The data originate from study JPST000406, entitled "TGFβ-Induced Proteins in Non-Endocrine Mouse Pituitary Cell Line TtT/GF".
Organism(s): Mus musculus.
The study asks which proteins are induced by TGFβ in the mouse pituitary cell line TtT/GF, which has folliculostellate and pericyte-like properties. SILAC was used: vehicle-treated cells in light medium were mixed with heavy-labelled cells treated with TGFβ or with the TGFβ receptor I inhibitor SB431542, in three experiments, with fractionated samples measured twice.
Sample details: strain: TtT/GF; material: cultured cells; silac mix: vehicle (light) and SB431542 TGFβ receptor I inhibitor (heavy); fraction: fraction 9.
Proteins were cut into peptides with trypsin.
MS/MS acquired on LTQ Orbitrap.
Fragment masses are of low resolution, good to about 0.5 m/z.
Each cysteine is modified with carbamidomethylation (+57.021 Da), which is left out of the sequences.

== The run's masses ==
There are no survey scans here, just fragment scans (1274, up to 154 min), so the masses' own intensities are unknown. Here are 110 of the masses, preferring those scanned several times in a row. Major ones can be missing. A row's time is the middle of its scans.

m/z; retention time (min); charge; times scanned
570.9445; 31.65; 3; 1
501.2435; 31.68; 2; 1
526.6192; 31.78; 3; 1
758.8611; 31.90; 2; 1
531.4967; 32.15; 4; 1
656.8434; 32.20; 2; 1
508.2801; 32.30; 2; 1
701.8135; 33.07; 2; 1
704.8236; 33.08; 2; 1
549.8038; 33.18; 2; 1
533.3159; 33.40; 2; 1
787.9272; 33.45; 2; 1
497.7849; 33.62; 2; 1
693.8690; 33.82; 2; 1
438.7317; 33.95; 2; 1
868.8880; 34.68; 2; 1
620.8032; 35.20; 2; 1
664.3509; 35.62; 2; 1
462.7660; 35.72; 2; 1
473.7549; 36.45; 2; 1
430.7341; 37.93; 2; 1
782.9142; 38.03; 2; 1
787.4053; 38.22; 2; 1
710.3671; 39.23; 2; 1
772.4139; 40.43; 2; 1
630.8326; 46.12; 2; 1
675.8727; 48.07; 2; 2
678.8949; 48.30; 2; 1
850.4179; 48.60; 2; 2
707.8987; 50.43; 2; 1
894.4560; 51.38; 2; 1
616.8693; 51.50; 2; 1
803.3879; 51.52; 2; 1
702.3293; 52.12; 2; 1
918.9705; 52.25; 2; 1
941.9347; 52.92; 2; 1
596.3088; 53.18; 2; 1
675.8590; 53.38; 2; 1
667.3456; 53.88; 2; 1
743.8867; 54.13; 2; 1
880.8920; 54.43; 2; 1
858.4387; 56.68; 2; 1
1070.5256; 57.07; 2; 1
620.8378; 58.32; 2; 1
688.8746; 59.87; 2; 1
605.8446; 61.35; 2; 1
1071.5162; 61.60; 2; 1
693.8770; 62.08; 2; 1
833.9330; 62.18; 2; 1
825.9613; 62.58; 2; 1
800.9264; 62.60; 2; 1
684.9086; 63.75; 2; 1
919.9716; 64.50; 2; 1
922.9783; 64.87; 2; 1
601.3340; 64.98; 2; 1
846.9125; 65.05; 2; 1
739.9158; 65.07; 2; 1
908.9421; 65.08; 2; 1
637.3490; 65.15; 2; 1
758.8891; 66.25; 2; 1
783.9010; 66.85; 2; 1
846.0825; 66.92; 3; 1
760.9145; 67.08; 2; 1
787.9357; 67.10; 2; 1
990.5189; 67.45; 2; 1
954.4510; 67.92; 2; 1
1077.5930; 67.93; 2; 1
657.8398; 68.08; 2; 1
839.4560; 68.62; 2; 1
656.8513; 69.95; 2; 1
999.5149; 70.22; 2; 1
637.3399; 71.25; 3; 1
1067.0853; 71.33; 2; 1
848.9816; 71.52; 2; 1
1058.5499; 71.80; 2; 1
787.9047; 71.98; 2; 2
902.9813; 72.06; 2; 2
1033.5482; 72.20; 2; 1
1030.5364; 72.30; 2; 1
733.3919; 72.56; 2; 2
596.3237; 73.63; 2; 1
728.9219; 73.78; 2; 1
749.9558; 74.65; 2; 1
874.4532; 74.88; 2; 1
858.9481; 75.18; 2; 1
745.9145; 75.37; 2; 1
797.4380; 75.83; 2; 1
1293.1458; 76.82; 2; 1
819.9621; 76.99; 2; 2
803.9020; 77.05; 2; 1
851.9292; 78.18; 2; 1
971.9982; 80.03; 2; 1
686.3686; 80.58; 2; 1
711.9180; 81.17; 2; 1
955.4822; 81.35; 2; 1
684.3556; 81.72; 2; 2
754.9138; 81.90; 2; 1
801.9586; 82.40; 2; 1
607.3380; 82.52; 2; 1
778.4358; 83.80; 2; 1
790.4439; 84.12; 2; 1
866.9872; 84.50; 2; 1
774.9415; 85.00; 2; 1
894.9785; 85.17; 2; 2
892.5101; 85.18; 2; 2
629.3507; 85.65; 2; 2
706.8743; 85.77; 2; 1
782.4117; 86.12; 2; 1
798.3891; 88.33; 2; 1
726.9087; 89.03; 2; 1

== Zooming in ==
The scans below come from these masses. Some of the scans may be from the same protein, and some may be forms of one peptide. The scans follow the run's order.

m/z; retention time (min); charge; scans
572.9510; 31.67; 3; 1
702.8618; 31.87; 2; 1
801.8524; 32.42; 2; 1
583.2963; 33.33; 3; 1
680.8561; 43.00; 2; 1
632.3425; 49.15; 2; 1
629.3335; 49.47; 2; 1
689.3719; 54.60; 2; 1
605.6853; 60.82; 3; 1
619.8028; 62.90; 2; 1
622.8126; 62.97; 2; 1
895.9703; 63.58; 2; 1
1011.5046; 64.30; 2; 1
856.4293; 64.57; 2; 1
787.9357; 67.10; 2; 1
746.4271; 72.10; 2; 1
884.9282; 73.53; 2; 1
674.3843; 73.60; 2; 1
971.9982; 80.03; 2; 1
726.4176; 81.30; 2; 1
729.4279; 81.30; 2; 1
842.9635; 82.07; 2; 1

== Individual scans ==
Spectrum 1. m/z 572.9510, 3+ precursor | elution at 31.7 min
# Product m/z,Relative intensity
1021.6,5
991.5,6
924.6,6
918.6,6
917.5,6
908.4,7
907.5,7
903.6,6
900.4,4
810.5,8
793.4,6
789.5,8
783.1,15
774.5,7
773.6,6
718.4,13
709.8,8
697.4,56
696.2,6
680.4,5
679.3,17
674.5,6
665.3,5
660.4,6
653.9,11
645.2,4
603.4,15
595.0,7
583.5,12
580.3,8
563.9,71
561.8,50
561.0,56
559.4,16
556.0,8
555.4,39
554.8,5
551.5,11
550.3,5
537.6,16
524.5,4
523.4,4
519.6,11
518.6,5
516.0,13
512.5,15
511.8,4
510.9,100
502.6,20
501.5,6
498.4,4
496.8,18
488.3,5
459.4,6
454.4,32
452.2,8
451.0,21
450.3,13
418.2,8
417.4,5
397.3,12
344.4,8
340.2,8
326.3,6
Annotation: 512.5 is y_4, 583.5 is y_5, 697.4 is y_6, 810.5 is y_7, 924.6 is y_8, 519.6 is y_9 2+, 417.4 is b_4, 580.3 is b_5, 340.2 is b_6 2+, 793.4 is b_7, 907.5 is b_8, 454.4 is b_8 2+, 510.9 is b_9 2+, 603.4 is b_11 2+, 653.9 is b_12 2+, 718.4 is b_13 2+, 783.1 is b_14 2+, 679.3 is b_6 or y_6-H2O
Best hit: HHAAYVNNLNATEEK(+6) (99%)

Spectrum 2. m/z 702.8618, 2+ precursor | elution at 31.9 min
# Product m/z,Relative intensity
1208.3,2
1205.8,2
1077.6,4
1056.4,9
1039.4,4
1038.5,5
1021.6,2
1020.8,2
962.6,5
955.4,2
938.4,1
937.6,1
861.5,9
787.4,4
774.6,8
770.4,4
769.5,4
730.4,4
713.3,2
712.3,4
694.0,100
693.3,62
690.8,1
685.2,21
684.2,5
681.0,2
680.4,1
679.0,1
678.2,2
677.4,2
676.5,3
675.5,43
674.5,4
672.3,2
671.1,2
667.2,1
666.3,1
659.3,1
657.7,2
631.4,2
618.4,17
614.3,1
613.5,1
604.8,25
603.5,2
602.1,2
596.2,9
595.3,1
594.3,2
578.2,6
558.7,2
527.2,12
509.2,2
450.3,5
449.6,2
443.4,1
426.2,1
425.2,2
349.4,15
Annotation: 349.4 is y_3, 450.3 is y_4, 618.4 is y_6, 675.5 is y_7, 774.6 is y_8, 861.5 is y_9, 962.6 is y_10, 1077.6 is y_11, 603.5 is y_12 2+, 631.4 is b_6, 730.4 is b_7, 787.4 is b_8, 1056.4 is b_11, 527.2 is b_5-NH3, 712.3 is b_7-H2O, 770.4 is b_8-NH3, 1038.5 is b_11-H2O, 694.0 is prec-H2O 2+, 676.5 is y_7 isotope
Best hit: QAQDTSVGPATPAR(+6) (99%)

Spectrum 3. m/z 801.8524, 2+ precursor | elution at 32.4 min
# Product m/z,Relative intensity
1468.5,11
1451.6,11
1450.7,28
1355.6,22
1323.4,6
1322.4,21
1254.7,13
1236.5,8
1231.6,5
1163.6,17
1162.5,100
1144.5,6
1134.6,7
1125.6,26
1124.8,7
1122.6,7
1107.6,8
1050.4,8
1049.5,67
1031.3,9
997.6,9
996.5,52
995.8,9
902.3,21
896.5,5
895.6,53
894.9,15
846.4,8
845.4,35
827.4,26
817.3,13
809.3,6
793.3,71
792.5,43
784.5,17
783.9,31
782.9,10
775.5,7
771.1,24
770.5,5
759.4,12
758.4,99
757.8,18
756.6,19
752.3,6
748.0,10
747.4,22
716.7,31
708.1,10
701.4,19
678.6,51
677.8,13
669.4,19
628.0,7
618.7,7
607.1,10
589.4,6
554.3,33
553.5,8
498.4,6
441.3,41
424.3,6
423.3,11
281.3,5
Annotation: 281.3 is y_2, 441.3 is y_3, 554.3 is y_4, 701.4 is y_5, 758.4 is y_6, 895.6 is y_7, 996.5 is y_8, 1125.6 is y_9, 1254.7 is y_10, 628.0 is y_10 2+, 1355.6 is y_11, 678.6 is y_11 2+, 607.1 is b_5, 845.4 is b_7, 902.3 is b_8, 1049.5 is b_9, 1162.5 is b_10, 1322.4 is b_11, 1450.7 is b_12, 1107.6 is y_9-H2O, 1236.5 is y_10-H2O, 669.4 is y_11-H2O 2+, 589.4 is b_5-H2O, 827.4 is b_7-H2O, 1144.5 is b_10-H2O, 1134.6 is a_10, 423.3 is b_7 2+ or y_3-H2O, 793.3 is prec-H2O 2+, 759.4 is y_6 isotope, 846.4 is b_7 isotope, 896.5 is y_7 isotope, 997.6 is y_8 isotope, 1050.4 is b_9 isotope, 1163.6 is b_10 isotope, 1323.4 is b_11 isotope, 1451.6 is b_12 isotope
Best hit: SCTEETHGFICQK(+6) (99%)

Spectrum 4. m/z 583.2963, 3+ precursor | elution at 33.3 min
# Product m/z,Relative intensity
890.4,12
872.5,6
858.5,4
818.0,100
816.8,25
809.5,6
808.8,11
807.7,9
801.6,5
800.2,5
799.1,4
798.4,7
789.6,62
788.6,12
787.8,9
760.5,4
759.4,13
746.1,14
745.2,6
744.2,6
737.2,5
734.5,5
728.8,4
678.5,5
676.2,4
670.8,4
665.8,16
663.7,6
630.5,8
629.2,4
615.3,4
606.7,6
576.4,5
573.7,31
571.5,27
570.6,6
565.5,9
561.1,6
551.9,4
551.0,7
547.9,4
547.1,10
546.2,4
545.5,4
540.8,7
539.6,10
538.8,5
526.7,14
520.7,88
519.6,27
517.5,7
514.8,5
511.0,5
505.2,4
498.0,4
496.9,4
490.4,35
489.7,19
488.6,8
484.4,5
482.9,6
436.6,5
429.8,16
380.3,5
Annotation: 517.5 is y_4, 630.5 is y_5, 759.4 is y_6, 858.5 is y_7, 429.8 is y_7 2+, 665.8 is y_11 2+, 746.1 is y_12 2+, 789.6 is y_13 2+, 818.0 is y_14 2+, 890.4 is b_8, 760.5 is y_6 isotope
Best hit: IGSCTQQDVELHVQK(+6) (99%)

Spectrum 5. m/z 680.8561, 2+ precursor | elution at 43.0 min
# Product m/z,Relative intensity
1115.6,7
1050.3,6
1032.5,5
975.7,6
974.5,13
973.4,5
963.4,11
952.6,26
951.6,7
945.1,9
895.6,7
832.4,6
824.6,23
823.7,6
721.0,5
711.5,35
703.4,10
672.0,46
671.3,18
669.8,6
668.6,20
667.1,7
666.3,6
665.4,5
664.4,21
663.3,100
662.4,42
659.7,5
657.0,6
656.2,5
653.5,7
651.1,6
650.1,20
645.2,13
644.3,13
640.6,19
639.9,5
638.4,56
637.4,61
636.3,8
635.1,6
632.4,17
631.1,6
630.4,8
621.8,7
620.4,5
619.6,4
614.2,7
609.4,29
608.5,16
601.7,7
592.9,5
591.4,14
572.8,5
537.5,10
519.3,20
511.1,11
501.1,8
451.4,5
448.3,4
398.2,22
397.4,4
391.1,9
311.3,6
Annotation: 311.3 is y_3, 398.2 is y_4, 640.6 is y_6, 711.5 is y_7, 824.6 is y_8, 895.6 is y_9, 952.6 is y_10, 1115.6 is y_11, 630.4 is y_13 2+, 537.5 is b_6, 963.4 is b_10, 391.1 is b_4-H2O, 519.3 is b_6-H2O, 632.4 is b_7-H2O, 703.4 is b_8-H2O, 832.4 is b_9-H2O, 1032.5 is b_11-H2O, 672.0 is prec-H2O 2+
Best hit: TGSYGALAEISASK(+6) (99%)

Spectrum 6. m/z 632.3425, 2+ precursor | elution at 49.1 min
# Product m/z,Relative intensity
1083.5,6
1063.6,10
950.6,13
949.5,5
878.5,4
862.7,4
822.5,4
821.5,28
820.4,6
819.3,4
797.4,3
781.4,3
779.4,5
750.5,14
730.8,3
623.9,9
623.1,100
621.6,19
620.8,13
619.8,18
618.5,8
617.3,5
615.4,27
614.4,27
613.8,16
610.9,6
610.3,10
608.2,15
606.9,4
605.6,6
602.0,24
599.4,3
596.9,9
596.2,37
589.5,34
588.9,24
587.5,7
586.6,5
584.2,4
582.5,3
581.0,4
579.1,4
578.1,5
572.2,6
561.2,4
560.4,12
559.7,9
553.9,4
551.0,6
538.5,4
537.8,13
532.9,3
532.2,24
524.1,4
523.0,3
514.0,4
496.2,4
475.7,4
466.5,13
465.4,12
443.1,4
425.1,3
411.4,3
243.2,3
Annotation: 465.4 is y_3, 621.6 is y_5, 750.5 is y_6, 821.5 is y_7, 411.4 is y_7 2+, 950.6 is y_8, 1063.6 is y_9, 588.9 is y_10 2+, 1083.5 is b_10, 496.2 is b_5-H2O, 781.4 is b_8-H2O, 623.1 is prec-H2O 2+, 822.5 is y_7 isotope
Best hit: SILEAEGVFHR(+6) (99%)

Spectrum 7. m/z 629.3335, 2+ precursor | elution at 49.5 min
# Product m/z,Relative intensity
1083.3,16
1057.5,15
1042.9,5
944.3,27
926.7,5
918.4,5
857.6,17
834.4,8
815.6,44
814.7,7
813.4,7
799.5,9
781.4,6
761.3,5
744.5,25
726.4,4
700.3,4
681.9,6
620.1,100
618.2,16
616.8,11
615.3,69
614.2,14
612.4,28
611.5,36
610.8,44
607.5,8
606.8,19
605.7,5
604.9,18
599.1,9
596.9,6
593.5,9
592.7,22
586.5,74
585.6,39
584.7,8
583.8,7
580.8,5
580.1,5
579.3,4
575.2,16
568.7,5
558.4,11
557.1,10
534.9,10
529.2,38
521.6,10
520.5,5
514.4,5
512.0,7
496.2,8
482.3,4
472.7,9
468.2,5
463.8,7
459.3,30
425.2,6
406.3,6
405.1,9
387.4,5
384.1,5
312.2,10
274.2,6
Compared with scan 6, the neutral mass is about 6.02 Da lighter. Moved by the same mass: scan 6's y_3 to 459.3, y_5 to 615.3, y_6 to 744.5, y_7 to 815.6, y_8 to 944.3.
Annotation: 312.2 is y_2, 459.3 is y_3, 558.4 is y_4, 615.3 is y_5, 744.5 is y_6, 815.6 is y_7, 944.3 is y_8, 472.7 is y_8 2+, 1057.5 is y_9, 529.2 is y_9 2+, 585.6 is y_10 2+, 514.4 is b_5, 700.3 is b_7, 799.5 is b_8, 726.4 is y_6-H2O, 425.2 is b_4-H2O, 496.2 is b_5-H2O, 781.4 is b_8-H2O, 620.1 is prec-H2O 2+
Best hit: SILEAEGVFHR (99%)

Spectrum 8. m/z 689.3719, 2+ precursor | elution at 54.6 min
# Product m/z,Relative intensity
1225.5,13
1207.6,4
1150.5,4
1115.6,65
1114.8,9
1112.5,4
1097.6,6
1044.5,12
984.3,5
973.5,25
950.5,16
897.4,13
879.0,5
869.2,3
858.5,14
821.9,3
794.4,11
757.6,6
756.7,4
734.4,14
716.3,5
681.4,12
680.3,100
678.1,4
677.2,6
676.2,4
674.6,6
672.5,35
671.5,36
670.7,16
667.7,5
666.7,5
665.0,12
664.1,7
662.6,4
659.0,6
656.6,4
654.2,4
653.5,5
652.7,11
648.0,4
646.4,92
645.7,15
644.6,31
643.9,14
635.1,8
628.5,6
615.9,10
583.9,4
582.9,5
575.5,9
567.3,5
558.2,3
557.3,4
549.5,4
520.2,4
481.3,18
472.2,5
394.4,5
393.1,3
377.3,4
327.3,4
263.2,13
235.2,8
Annotation: 394.4 is y_3, 481.3 is y_4, 644.6 is y_5, 757.6 is y_6, 858.5 is y_7, 973.5 is y_8, 1044.5 is y_9, 1115.6 is y_10, 263.2 is b_2, 520.2 is b_5, 734.4 is b_7, 897.4 is b_8, 984.3 is b_9, 1112.5 is b_10, 1225.5 is b_11, 1097.6 is y_10-H2O, 716.3 is b_7-H2O, 1207.6 is b_11-H2O, 235.2 is a_2, 680.3 is prec-H2O 2+, 645.7 is y_5 isotope
Best hit: YVAADTLYSQIK(+6) (99%)

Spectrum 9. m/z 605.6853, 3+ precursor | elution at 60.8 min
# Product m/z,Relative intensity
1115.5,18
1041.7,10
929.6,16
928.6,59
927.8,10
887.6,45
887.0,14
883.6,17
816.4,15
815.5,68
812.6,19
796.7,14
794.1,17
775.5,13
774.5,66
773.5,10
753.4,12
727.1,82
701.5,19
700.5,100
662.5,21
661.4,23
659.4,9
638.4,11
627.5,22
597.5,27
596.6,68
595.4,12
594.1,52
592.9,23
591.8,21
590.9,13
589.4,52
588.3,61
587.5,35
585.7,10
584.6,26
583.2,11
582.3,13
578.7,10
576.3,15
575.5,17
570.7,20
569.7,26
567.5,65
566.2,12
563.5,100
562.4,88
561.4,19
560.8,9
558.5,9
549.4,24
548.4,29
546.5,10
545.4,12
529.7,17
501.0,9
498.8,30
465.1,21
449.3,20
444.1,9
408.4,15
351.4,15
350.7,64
Annotation: 700.5 is y_6, 350.7 is y_6 2+, 815.5 is y_7, 408.4 is y_7 2+, 928.6 is y_8, 465.1 is y_8 2+, 1041.7 is y_9, 727.1 is y_13 2+, 794.1 is y_14 2+, 567.5 is y_15 3+, 661.4 is b_6, 774.5 is b_7, 887.6 is b_8, 501.0 is b_9 2+, 558.5 is b_10 2+, 796.7 is b_14 2+, 701.5 is y_6 isotope, 775.5 is b_7 isotope, 816.4 is y_7 isotope, 929.6 is y_8 isotope
Best hit: DLK(+6)PSNILLDPELHAK(+6) (99%)

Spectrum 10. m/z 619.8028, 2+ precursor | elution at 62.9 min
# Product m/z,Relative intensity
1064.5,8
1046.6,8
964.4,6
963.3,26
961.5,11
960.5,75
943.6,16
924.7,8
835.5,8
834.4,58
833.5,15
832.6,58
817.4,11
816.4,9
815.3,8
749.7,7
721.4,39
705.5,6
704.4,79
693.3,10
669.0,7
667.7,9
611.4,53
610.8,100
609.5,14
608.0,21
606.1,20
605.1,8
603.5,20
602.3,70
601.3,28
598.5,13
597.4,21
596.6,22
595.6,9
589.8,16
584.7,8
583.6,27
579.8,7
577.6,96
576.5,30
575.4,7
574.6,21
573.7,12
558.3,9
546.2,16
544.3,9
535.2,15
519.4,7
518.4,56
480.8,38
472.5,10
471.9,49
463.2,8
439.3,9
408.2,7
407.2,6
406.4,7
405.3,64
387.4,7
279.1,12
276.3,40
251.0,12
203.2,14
Annotation: 276.3 is y_2, 405.3 is y_3, 518.4 is y_4, 704.4 is y_5, 832.6 is y_6, 960.5 is y_7, 480.8 is y_7 2+, 546.2 is y_8 2+, 279.1 is b_2, 407.2 is b_3, 535.2 is b_4, 721.4 is b_5, 834.4 is b_6, 1064.5 is b_8, 387.4 is y_3-H2O, 943.6 is y_7-NH3, 816.4 is b_6-H2O, 817.4 is b_6-NH3, 1046.6 is b_8-H2O, 610.8 is prec-H2O 2+, 406.4 is y_3 isotope, 519.4 is y_4 isotope, 705.5 is y_5 isotope, 833.5 is y_6 isotope, 835.5 is b_6 isotope, 961.5 is y_7 isotope
Best hit: FMQQWLETR (99%)

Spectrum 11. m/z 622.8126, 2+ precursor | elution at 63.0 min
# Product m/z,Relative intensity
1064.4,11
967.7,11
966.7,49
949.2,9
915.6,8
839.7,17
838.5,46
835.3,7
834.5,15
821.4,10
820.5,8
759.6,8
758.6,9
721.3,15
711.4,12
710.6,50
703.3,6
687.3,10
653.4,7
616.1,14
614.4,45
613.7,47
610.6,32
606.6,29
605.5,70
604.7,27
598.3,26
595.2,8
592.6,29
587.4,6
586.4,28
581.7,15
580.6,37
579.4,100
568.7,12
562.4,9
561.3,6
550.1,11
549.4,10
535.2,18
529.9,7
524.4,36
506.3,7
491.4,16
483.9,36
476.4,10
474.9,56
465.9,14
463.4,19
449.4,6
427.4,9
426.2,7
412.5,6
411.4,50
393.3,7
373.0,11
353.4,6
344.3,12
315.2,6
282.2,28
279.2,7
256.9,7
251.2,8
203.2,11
Compared with scan 10, this peptide measures about 6.02 Da heavier. The peaks in common include scan 10's b_2, b_4, b_5, b_6 and b_8. Moved by the same mass: scan 10's y_2 to 282.2, y_3 to 411.4, y_4 to 524.4, y_5 to 710.6, y_6 to 838.5.
Annotation: 282.2 is y_2, 411.4 is y_3, 524.4 is y_4, 710.6 is y_5, 838.5 is y_6, 966.7 is y_7, 483.9 is y_7 2+, 549.4 is y_8 2+, 279.2 is b_2, 535.2 is b_4, 721.3 is b_5, 834.5 is b_6, 1064.4 is b_8, 393.3 is y_3-H2O, 506.3 is y_4-H2O, 820.5 is y_6-H2O, 821.4 is y_6-NH3, 703.3 is b_5-H2O, 251.2 is a_2, 613.7 is prec-H2O 2+, 412.5 is y_3 isotope, 711.4 is y_5 isotope, 835.3 is b_6 isotope, 839.7 is y_6 isotope, 967.7 is y_7 isotope
Best hit: FMQQWLETR(+6) (99%)

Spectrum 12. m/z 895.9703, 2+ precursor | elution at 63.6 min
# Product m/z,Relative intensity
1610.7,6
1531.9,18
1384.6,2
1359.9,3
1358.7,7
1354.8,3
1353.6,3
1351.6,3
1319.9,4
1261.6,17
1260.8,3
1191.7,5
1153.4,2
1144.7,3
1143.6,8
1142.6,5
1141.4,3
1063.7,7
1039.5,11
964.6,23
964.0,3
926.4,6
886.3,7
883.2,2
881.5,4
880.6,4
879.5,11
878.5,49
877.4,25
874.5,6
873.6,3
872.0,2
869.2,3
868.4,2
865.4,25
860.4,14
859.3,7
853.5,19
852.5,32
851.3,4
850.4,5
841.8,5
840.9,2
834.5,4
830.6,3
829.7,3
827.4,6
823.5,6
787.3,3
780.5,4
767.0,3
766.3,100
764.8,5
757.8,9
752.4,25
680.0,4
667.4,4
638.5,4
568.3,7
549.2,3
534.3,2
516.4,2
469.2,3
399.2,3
Annotation: 638.5 is y_5, 752.4 is y_6, 865.4 is y_7, 964.6 is y_8, 1063.7 is y_9, 1191.7 is y_10, 1319.9 is y_11, 1531.9 is y_13, 766.3 is y_13 2+, 827.4 is b_7, 926.4 is b_8, 1039.5 is b_9, 1384.6 is b_12, 1610.7 is b_14
Best hit: MQPDQQVVINCAIIR(+6) (99%)

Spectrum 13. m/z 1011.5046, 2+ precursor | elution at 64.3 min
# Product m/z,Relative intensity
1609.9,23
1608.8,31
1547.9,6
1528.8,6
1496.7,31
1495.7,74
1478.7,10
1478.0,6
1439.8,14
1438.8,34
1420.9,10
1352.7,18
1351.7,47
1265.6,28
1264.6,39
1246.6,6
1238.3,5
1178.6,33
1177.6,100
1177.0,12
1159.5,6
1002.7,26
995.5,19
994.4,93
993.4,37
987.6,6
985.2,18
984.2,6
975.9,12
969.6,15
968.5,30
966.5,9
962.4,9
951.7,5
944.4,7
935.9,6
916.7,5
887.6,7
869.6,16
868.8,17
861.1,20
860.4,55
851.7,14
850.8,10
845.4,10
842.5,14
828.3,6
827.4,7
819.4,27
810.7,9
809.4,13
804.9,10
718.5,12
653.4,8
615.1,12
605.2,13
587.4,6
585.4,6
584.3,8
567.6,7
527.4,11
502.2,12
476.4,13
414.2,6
Annotation: 476.4 is y_4, 605.2 is y_5, 718.5 is y_6, 819.4 is y_7, 966.5 is y_8, 1177.6 is y_10, 1264.6 is y_11, 1351.7 is y_12, 1438.8 is y_13, 1495.7 is y_14, 1608.8 is y_15, 804.9 is y_15 2+, 414.2 is b_3, 527.4 is b_4, 584.3 is b_5, 845.4 is b_8, 587.4 is y_5-H2O, 1159.5 is y_10-H2O, 1246.6 is y_11-H2O, 1478.7 is y_14-NH3, 653.4 is b_6-H2O, 827.4 is b_8-H2O, 1528.8 is b_14-H2O, 1002.7 is prec-H2O 2+, 1178.6 is y_10 isotope, 1265.6 is y_11 isotope, 1352.7 is y_12 isotope, 1439.8 is y_13 isotope, 1496.7 is y_14 isotope, 1609.9 is y_15 isotope
Best hit: VWQLGSSSPNFTLEGHEK(+6) (99%)

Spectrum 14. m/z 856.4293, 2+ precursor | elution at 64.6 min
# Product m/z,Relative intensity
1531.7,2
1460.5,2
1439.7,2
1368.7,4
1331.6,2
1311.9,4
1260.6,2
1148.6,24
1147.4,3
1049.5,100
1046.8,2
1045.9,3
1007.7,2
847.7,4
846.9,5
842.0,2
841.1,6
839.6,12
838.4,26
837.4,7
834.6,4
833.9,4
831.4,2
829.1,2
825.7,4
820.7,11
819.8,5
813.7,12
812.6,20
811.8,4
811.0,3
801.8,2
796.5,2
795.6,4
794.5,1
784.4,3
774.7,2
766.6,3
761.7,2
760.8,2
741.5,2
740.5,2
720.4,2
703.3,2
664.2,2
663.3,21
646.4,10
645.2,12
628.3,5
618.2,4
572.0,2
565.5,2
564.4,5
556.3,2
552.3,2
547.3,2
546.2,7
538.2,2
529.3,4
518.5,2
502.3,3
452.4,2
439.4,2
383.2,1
Annotation: 452.4 is y_4, 1049.5 is y_9, 1148.6 is y_10, 1368.7 is y_12, 784.4 is y_14 2+, 663.3 is b_7, 1147.4 is b_11, 1260.6 is b_12, 1331.6 is b_13, 1531.7 is b_15, 383.2 is b_5-H2O, 546.2 is b_6-H2O, 645.2 is b_7-H2O, 664.2 is b_7 isotope
Best hit: SGQAGYVPCNILAEAR(+6) (99%)

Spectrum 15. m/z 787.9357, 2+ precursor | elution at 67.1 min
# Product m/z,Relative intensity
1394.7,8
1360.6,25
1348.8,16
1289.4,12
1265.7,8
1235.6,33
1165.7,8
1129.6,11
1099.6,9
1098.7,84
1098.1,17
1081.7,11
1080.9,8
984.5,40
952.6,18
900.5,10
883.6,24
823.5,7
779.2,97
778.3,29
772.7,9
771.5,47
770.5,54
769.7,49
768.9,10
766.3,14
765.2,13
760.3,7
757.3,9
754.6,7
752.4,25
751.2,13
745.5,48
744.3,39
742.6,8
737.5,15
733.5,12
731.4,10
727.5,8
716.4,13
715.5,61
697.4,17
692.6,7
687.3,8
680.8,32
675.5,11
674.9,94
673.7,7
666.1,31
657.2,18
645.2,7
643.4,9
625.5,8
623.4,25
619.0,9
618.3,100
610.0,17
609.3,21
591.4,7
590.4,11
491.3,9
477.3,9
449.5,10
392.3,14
Annotation: 623.4 is y_5, 752.4 is y_6, 883.6 is y_7, 984.5 is y_8, 1098.7 is y_9, 1235.6 is y_10, 618.3 is y_10 2+, 1348.8 is y_11, 674.9 is y_11 2+, 731.4 is y_12 2+, 477.3 is b_4, 692.6 is b_6, 823.5 is b_7, 952.6 is b_8, 1265.7 is b_11, 1394.7 is b_12, 779.2 is prec-H2O 2+, 1099.6 is y_9 isotope
Best hit: IILHNTMESLLER(+6) (99%)

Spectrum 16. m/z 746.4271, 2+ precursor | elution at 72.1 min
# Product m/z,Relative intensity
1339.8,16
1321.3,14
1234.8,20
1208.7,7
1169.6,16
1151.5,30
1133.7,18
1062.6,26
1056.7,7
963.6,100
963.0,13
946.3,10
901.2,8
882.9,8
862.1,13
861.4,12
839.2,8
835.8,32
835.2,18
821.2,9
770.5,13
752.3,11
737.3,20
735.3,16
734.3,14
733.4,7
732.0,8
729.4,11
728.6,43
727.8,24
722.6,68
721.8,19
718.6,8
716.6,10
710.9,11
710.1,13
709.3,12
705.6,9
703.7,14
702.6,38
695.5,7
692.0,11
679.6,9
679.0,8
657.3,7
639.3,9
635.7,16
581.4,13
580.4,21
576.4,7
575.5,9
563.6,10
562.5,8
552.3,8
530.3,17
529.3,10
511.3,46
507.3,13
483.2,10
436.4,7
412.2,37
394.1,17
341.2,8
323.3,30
Annotation: 323.3 is y_3, 436.4 is y_4, 507.3 is y_5, 635.7 is y_6, 722.6 is y_7, 835.8 is y_8, 963.6 is y_9, 1062.6 is y_10, 1133.7 is y_11, 1234.8 is y_12, 529.3 is b_5, 657.3 is b_6, 770.5 is b_7, 1056.7 is b_10, 1169.6 is b_11, 1339.8 is b_13, 341.2 is b_3-H2O, 412.2 is b_4-H2O, 511.3 is b_5-H2O, 639.3 is b_6-H2O, 839.2 is b_8-H2O, 1151.5 is b_11-H2O, 1208.7 is b_12-H2O, 737.3 is prec-H2O 2+
Best hit: EQTAVQISQALGLK(+6) (99%)

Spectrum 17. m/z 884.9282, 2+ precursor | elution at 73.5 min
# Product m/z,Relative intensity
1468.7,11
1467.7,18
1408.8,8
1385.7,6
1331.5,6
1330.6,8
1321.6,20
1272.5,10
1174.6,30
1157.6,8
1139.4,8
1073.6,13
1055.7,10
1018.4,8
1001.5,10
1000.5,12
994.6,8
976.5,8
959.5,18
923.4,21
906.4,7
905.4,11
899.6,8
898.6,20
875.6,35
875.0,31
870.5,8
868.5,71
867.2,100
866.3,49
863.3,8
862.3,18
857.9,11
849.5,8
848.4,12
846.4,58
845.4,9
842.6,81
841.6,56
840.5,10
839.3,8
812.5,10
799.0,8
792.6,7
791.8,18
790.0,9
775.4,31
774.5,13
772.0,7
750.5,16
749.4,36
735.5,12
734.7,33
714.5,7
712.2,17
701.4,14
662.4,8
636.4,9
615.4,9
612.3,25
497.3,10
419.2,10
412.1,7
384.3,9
Annotation: 384.3 is y_3, 497.3 is y_4, 612.3 is y_5, 775.4 is y_6, 846.4 is y_7, 959.5 is y_8, 1073.6 is y_9, 1174.6 is y_10, 1321.6 is y_11, 1408.8 is y_12, 799.0 is y_14 2+, 923.4 is b_9, 994.6 is b_10, 1157.6 is b_11, 1272.5 is b_12, 1385.7 is b_13, 790.0 is y_14-H2O 2+, 905.4 is b_9-H2O, 976.5 is b_10-H2O, 875.6 is prec-H2O 2+
Best hit: TASTSFTNIAYDLCAK(+6) (99%)

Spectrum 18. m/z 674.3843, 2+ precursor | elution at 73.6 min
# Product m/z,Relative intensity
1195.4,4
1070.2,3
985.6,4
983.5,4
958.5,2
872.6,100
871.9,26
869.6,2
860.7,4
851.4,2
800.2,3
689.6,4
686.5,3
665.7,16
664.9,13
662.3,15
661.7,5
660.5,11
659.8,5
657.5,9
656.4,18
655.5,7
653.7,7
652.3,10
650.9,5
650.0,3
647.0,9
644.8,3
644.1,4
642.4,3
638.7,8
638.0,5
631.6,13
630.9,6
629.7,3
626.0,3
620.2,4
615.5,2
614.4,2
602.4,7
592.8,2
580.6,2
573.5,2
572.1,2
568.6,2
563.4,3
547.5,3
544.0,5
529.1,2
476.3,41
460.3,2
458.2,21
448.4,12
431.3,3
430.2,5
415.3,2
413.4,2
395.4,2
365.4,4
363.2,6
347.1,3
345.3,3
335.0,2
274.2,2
Annotation: 365.4 is y_3, 662.3 is y_6, 872.6 is y_8, 985.6 is y_9, 363.2 is b_4, 476.3 is b_5, 686.5 is b_7, 983.5 is b_10, 460.3 is y_4-H2O, 274.2 is b_3-H2O, 345.3 is b_4-H2O, 458.2 is b_5-H2O, 448.4 is a_5, 665.7 is prec-H2O 2+
Best hit: FGSAIPIPSLPDK(+6) (99%)

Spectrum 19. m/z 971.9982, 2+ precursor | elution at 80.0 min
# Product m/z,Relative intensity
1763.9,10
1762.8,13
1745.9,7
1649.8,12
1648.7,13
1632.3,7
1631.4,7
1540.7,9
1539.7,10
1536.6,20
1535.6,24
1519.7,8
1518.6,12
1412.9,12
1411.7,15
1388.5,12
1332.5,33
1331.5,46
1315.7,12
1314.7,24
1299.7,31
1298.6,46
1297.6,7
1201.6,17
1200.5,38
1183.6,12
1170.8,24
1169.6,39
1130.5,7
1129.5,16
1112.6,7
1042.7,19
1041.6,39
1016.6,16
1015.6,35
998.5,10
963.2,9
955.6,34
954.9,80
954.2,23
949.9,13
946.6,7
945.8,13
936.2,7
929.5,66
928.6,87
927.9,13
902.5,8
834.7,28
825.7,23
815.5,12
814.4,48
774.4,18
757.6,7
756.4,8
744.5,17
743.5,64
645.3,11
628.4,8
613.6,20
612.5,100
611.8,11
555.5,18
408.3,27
Annotation: 408.3 is y_3, 555.5 is y_4, 612.5 is y_5, 743.5 is y_6, 814.4 is y_7, 928.6 is y_8, 1041.6 is y_9, 1169.6 is y_10, 1298.6 is y_11, 1411.7 is y_12, 1539.7 is y_13, 834.7 is y_14 2+, 645.3 is b_5, 774.4 is b_6, 902.5 is b_7, 1015.6 is b_8, 1129.5 is b_9, 1200.5 is b_10, 1331.5 is b_11, 1388.5 is b_12, 1535.6 is b_13, 1648.7 is b_14, 1762.8 is b_15, 628.4 is b_5-NH3, 756.4 is b_6-H2O, 998.5 is b_8-NH3, 1112.6 is b_9-NH3, 1183.6 is b_10-NH3, 1314.7 is b_11-NH3, 1518.6 is b_13-NH3, 1745.9 is b_15-NH3, 963.2 is prec-H2O 2+, 613.6 is y_5 isotope, 744.5 is y_6 isotope, 815.5 is y_7 isotope, 929.5 is y_8 isotope, 1016.6 is b_8 isotope, 1042.7 is y_9 isotope, 1130.5 is b_9 isotope, 1170.8 is y_10 isotope, 1201.6 is b_10 isotope, 1299.7 is y_11 isotope, 1315.7 is b_11-NH3 isotope, 1332.5 is b_11 isotope, 1519.7 is b_13-NH3 isotope, 1536.6 is b_13 isotope, 1540.7 is y_13 isotope, 1649.8 is b_14 isotope, 1763.9 is b_15 isotope
Best hit: FQQQLEQLNAMGFLNR(+6) (99%)

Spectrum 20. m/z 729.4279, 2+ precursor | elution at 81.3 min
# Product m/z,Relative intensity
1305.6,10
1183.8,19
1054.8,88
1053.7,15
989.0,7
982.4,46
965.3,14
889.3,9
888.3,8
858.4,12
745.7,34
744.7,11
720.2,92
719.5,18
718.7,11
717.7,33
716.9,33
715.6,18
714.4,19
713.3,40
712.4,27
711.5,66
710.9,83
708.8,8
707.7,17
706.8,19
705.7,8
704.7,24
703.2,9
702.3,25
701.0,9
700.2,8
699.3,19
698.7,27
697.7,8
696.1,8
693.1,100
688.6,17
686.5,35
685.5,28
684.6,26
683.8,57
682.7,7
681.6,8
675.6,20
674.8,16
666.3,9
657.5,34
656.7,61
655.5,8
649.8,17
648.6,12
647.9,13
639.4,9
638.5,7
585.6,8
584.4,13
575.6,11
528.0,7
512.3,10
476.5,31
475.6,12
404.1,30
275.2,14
Annotation: 476.5 is y_4, 575.6 is y_5, 688.6 is y_6, 745.7 is y_7, 1054.8 is y_10, 528.0 is y_10 2+, 1183.8 is y_11, 275.2 is b_2, 404.1 is b_3, 713.3 is b_6, 982.4 is b_9, 1305.6 is b_12, 720.2 is prec-H2O 2+, 714.4 is b_6 isotope
Best hit: NCEPVIGLVPILK(+6) (99%)

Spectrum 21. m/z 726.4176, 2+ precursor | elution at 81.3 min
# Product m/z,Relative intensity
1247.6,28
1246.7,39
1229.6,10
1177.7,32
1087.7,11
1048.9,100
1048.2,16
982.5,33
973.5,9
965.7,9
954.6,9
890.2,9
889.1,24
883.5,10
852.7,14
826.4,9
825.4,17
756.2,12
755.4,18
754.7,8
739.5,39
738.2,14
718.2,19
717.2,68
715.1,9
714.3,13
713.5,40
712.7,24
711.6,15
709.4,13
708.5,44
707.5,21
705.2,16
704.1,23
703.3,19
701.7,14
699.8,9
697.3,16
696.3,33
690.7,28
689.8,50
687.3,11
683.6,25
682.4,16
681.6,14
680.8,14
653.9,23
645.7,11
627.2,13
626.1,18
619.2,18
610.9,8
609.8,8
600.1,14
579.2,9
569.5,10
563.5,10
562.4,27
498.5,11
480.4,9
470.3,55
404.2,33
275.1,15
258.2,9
Compared with scan 20, the neutral mass is about 6.02 Da lighter. Shared peaks include scan 20's b_2, b_3, b_6 and b_9. Shifted by that mass: that scan's y_4 to 470.3, y_5 to 569.5, y_6 to 682.4, y_7 to 739.5, y_10 to 1048.9.
Annotation: 470.3 is y_4, 569.5 is y_5, 682.4 is y_6, 739.5 is y_7, 852.7 is y_8, 1048.9 is y_10, 1177.7 is y_11, 275.1 is b_2, 404.2 is b_3, 600.1 is b_5, 713.5 is b_6, 883.5 is b_8, 982.5 is b_9, 258.2 is b_2-NH3, 696.3 is b_6-NH3, 717.2 is prec-H2O 2+, 697.3 is b_6-NH3 isotope
Best hit: NCEPVIGLVPILK (99%)

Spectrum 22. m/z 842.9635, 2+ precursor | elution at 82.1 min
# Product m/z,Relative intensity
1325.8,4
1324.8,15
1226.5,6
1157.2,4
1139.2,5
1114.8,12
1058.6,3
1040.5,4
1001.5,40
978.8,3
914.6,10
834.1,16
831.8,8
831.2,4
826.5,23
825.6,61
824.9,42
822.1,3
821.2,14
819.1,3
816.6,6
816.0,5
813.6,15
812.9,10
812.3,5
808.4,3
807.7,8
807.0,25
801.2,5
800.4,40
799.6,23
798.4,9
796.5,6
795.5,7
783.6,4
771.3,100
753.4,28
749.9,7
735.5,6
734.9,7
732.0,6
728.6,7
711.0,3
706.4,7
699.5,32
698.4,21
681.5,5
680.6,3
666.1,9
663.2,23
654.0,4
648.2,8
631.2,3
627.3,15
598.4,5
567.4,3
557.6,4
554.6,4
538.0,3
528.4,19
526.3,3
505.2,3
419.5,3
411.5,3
Annotation: 528.4 is y_4, 627.3 is y_5, 698.4 is y_6, 813.6 is y_7, 914.6 is y_8, 1001.5 is y_9, 1114.8 is y_10, 1324.8 is y_12, 663.2 is y_12 2+, 706.4 is y_13 2+, 749.9 is y_14 2+, 799.6 is y_15 2+, 771.3 is b_8, 1058.6 is b_11, 680.6 is y_6-H2O, 681.5 is y_6-NH3, 795.5 is y_7-H2O, 753.4 is b_8-H2O, 1040.5 is b_11-H2O, 834.1 is prec-H2O 2+, 1325.8 is y_12 isotope
Best hit: SVSSPLLSTDAVSFLR(+6) (99%)

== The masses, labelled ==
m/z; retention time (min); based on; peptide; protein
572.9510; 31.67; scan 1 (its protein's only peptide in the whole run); HHAAYVNNLNATEEK(+6); Sod2 (rests on one peptide)
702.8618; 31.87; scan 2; QAQDTSVGPATPAR(+6); Ripk3
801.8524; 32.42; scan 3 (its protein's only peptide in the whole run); SCTEETHGFICQK(+6); Mrc2 (rests on one peptide)
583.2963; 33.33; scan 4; IGSCTQQDVELHVQK(+6); Dars1
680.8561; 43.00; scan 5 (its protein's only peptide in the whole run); TGSYGALAEISASK(+6); Ppp1r12a (rests on one peptide)
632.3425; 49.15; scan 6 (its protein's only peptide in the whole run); SILEAEGVFHR(+6); Cd109 (rests on one peptide)
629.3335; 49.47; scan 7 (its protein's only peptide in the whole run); SILEAEGVFHR; Cd109 (rests on one peptide)
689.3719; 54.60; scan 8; YVAADTLYSQIK(+6); Dst
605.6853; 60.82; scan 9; DLK(+6)PSNILLDPELHAK(+6); Ripk3
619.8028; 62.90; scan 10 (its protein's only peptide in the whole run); FMQQWLETR; Acyp1 (rests on one peptide)
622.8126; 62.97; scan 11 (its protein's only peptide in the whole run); FMQQWLETR(+6); Acyp1 (rests on one peptide)
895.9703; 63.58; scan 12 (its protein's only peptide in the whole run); MQPDQQVVINCAIIR(+6); Vasp (rests on one peptide)
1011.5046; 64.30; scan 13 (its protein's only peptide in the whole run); VWQLGSSSPNFTLEGHEK(+6); Copb2 (rests on one peptide)
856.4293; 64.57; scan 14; SGQAGYVPCNILAEAR(+6); Eps8l2
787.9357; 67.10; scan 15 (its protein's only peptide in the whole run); IILHNTMESLLER(+6); Ykt6 (rests on one peptide)
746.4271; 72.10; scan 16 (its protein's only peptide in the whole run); EQTAVQISQALGLK(+6); Serpinb9b (rests on one peptide)
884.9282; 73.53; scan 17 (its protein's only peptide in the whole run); TASTSFTNIAYDLCAK(+6); Hs2st1 (rests on one peptide)
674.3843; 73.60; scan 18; FGSAIPIPSLPDK(+6); Snx9
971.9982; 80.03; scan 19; FQQQLEQLNAMGFLNR(+6); Ubqln2
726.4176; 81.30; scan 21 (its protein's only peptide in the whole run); NCEPVIGLVPILK; Mrps7 (rests on one peptide)
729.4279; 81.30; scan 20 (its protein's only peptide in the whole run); NCEPVIGLVPILK(+6); Mrps7 (rests on one peptide)
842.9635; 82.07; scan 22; SVSSPLLSTDAVSFLR(+6); Eps8l2

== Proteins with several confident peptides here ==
- Scans 2 and 9: 2 peptides of Receptor-interacting serine/threonine-protein kinase 3 (Ripk3, Q9QZL0). These scans cover residues 143-158 and 364-377 of its 486 residues.
- Scans 14 and 22: 2 peptides of Epidermal growth factor receptor kinase substrate 8-like protein 2 (Eps8l2, Q99K30). These scans cover residues 369-384 and 538-553 of its 729 residues.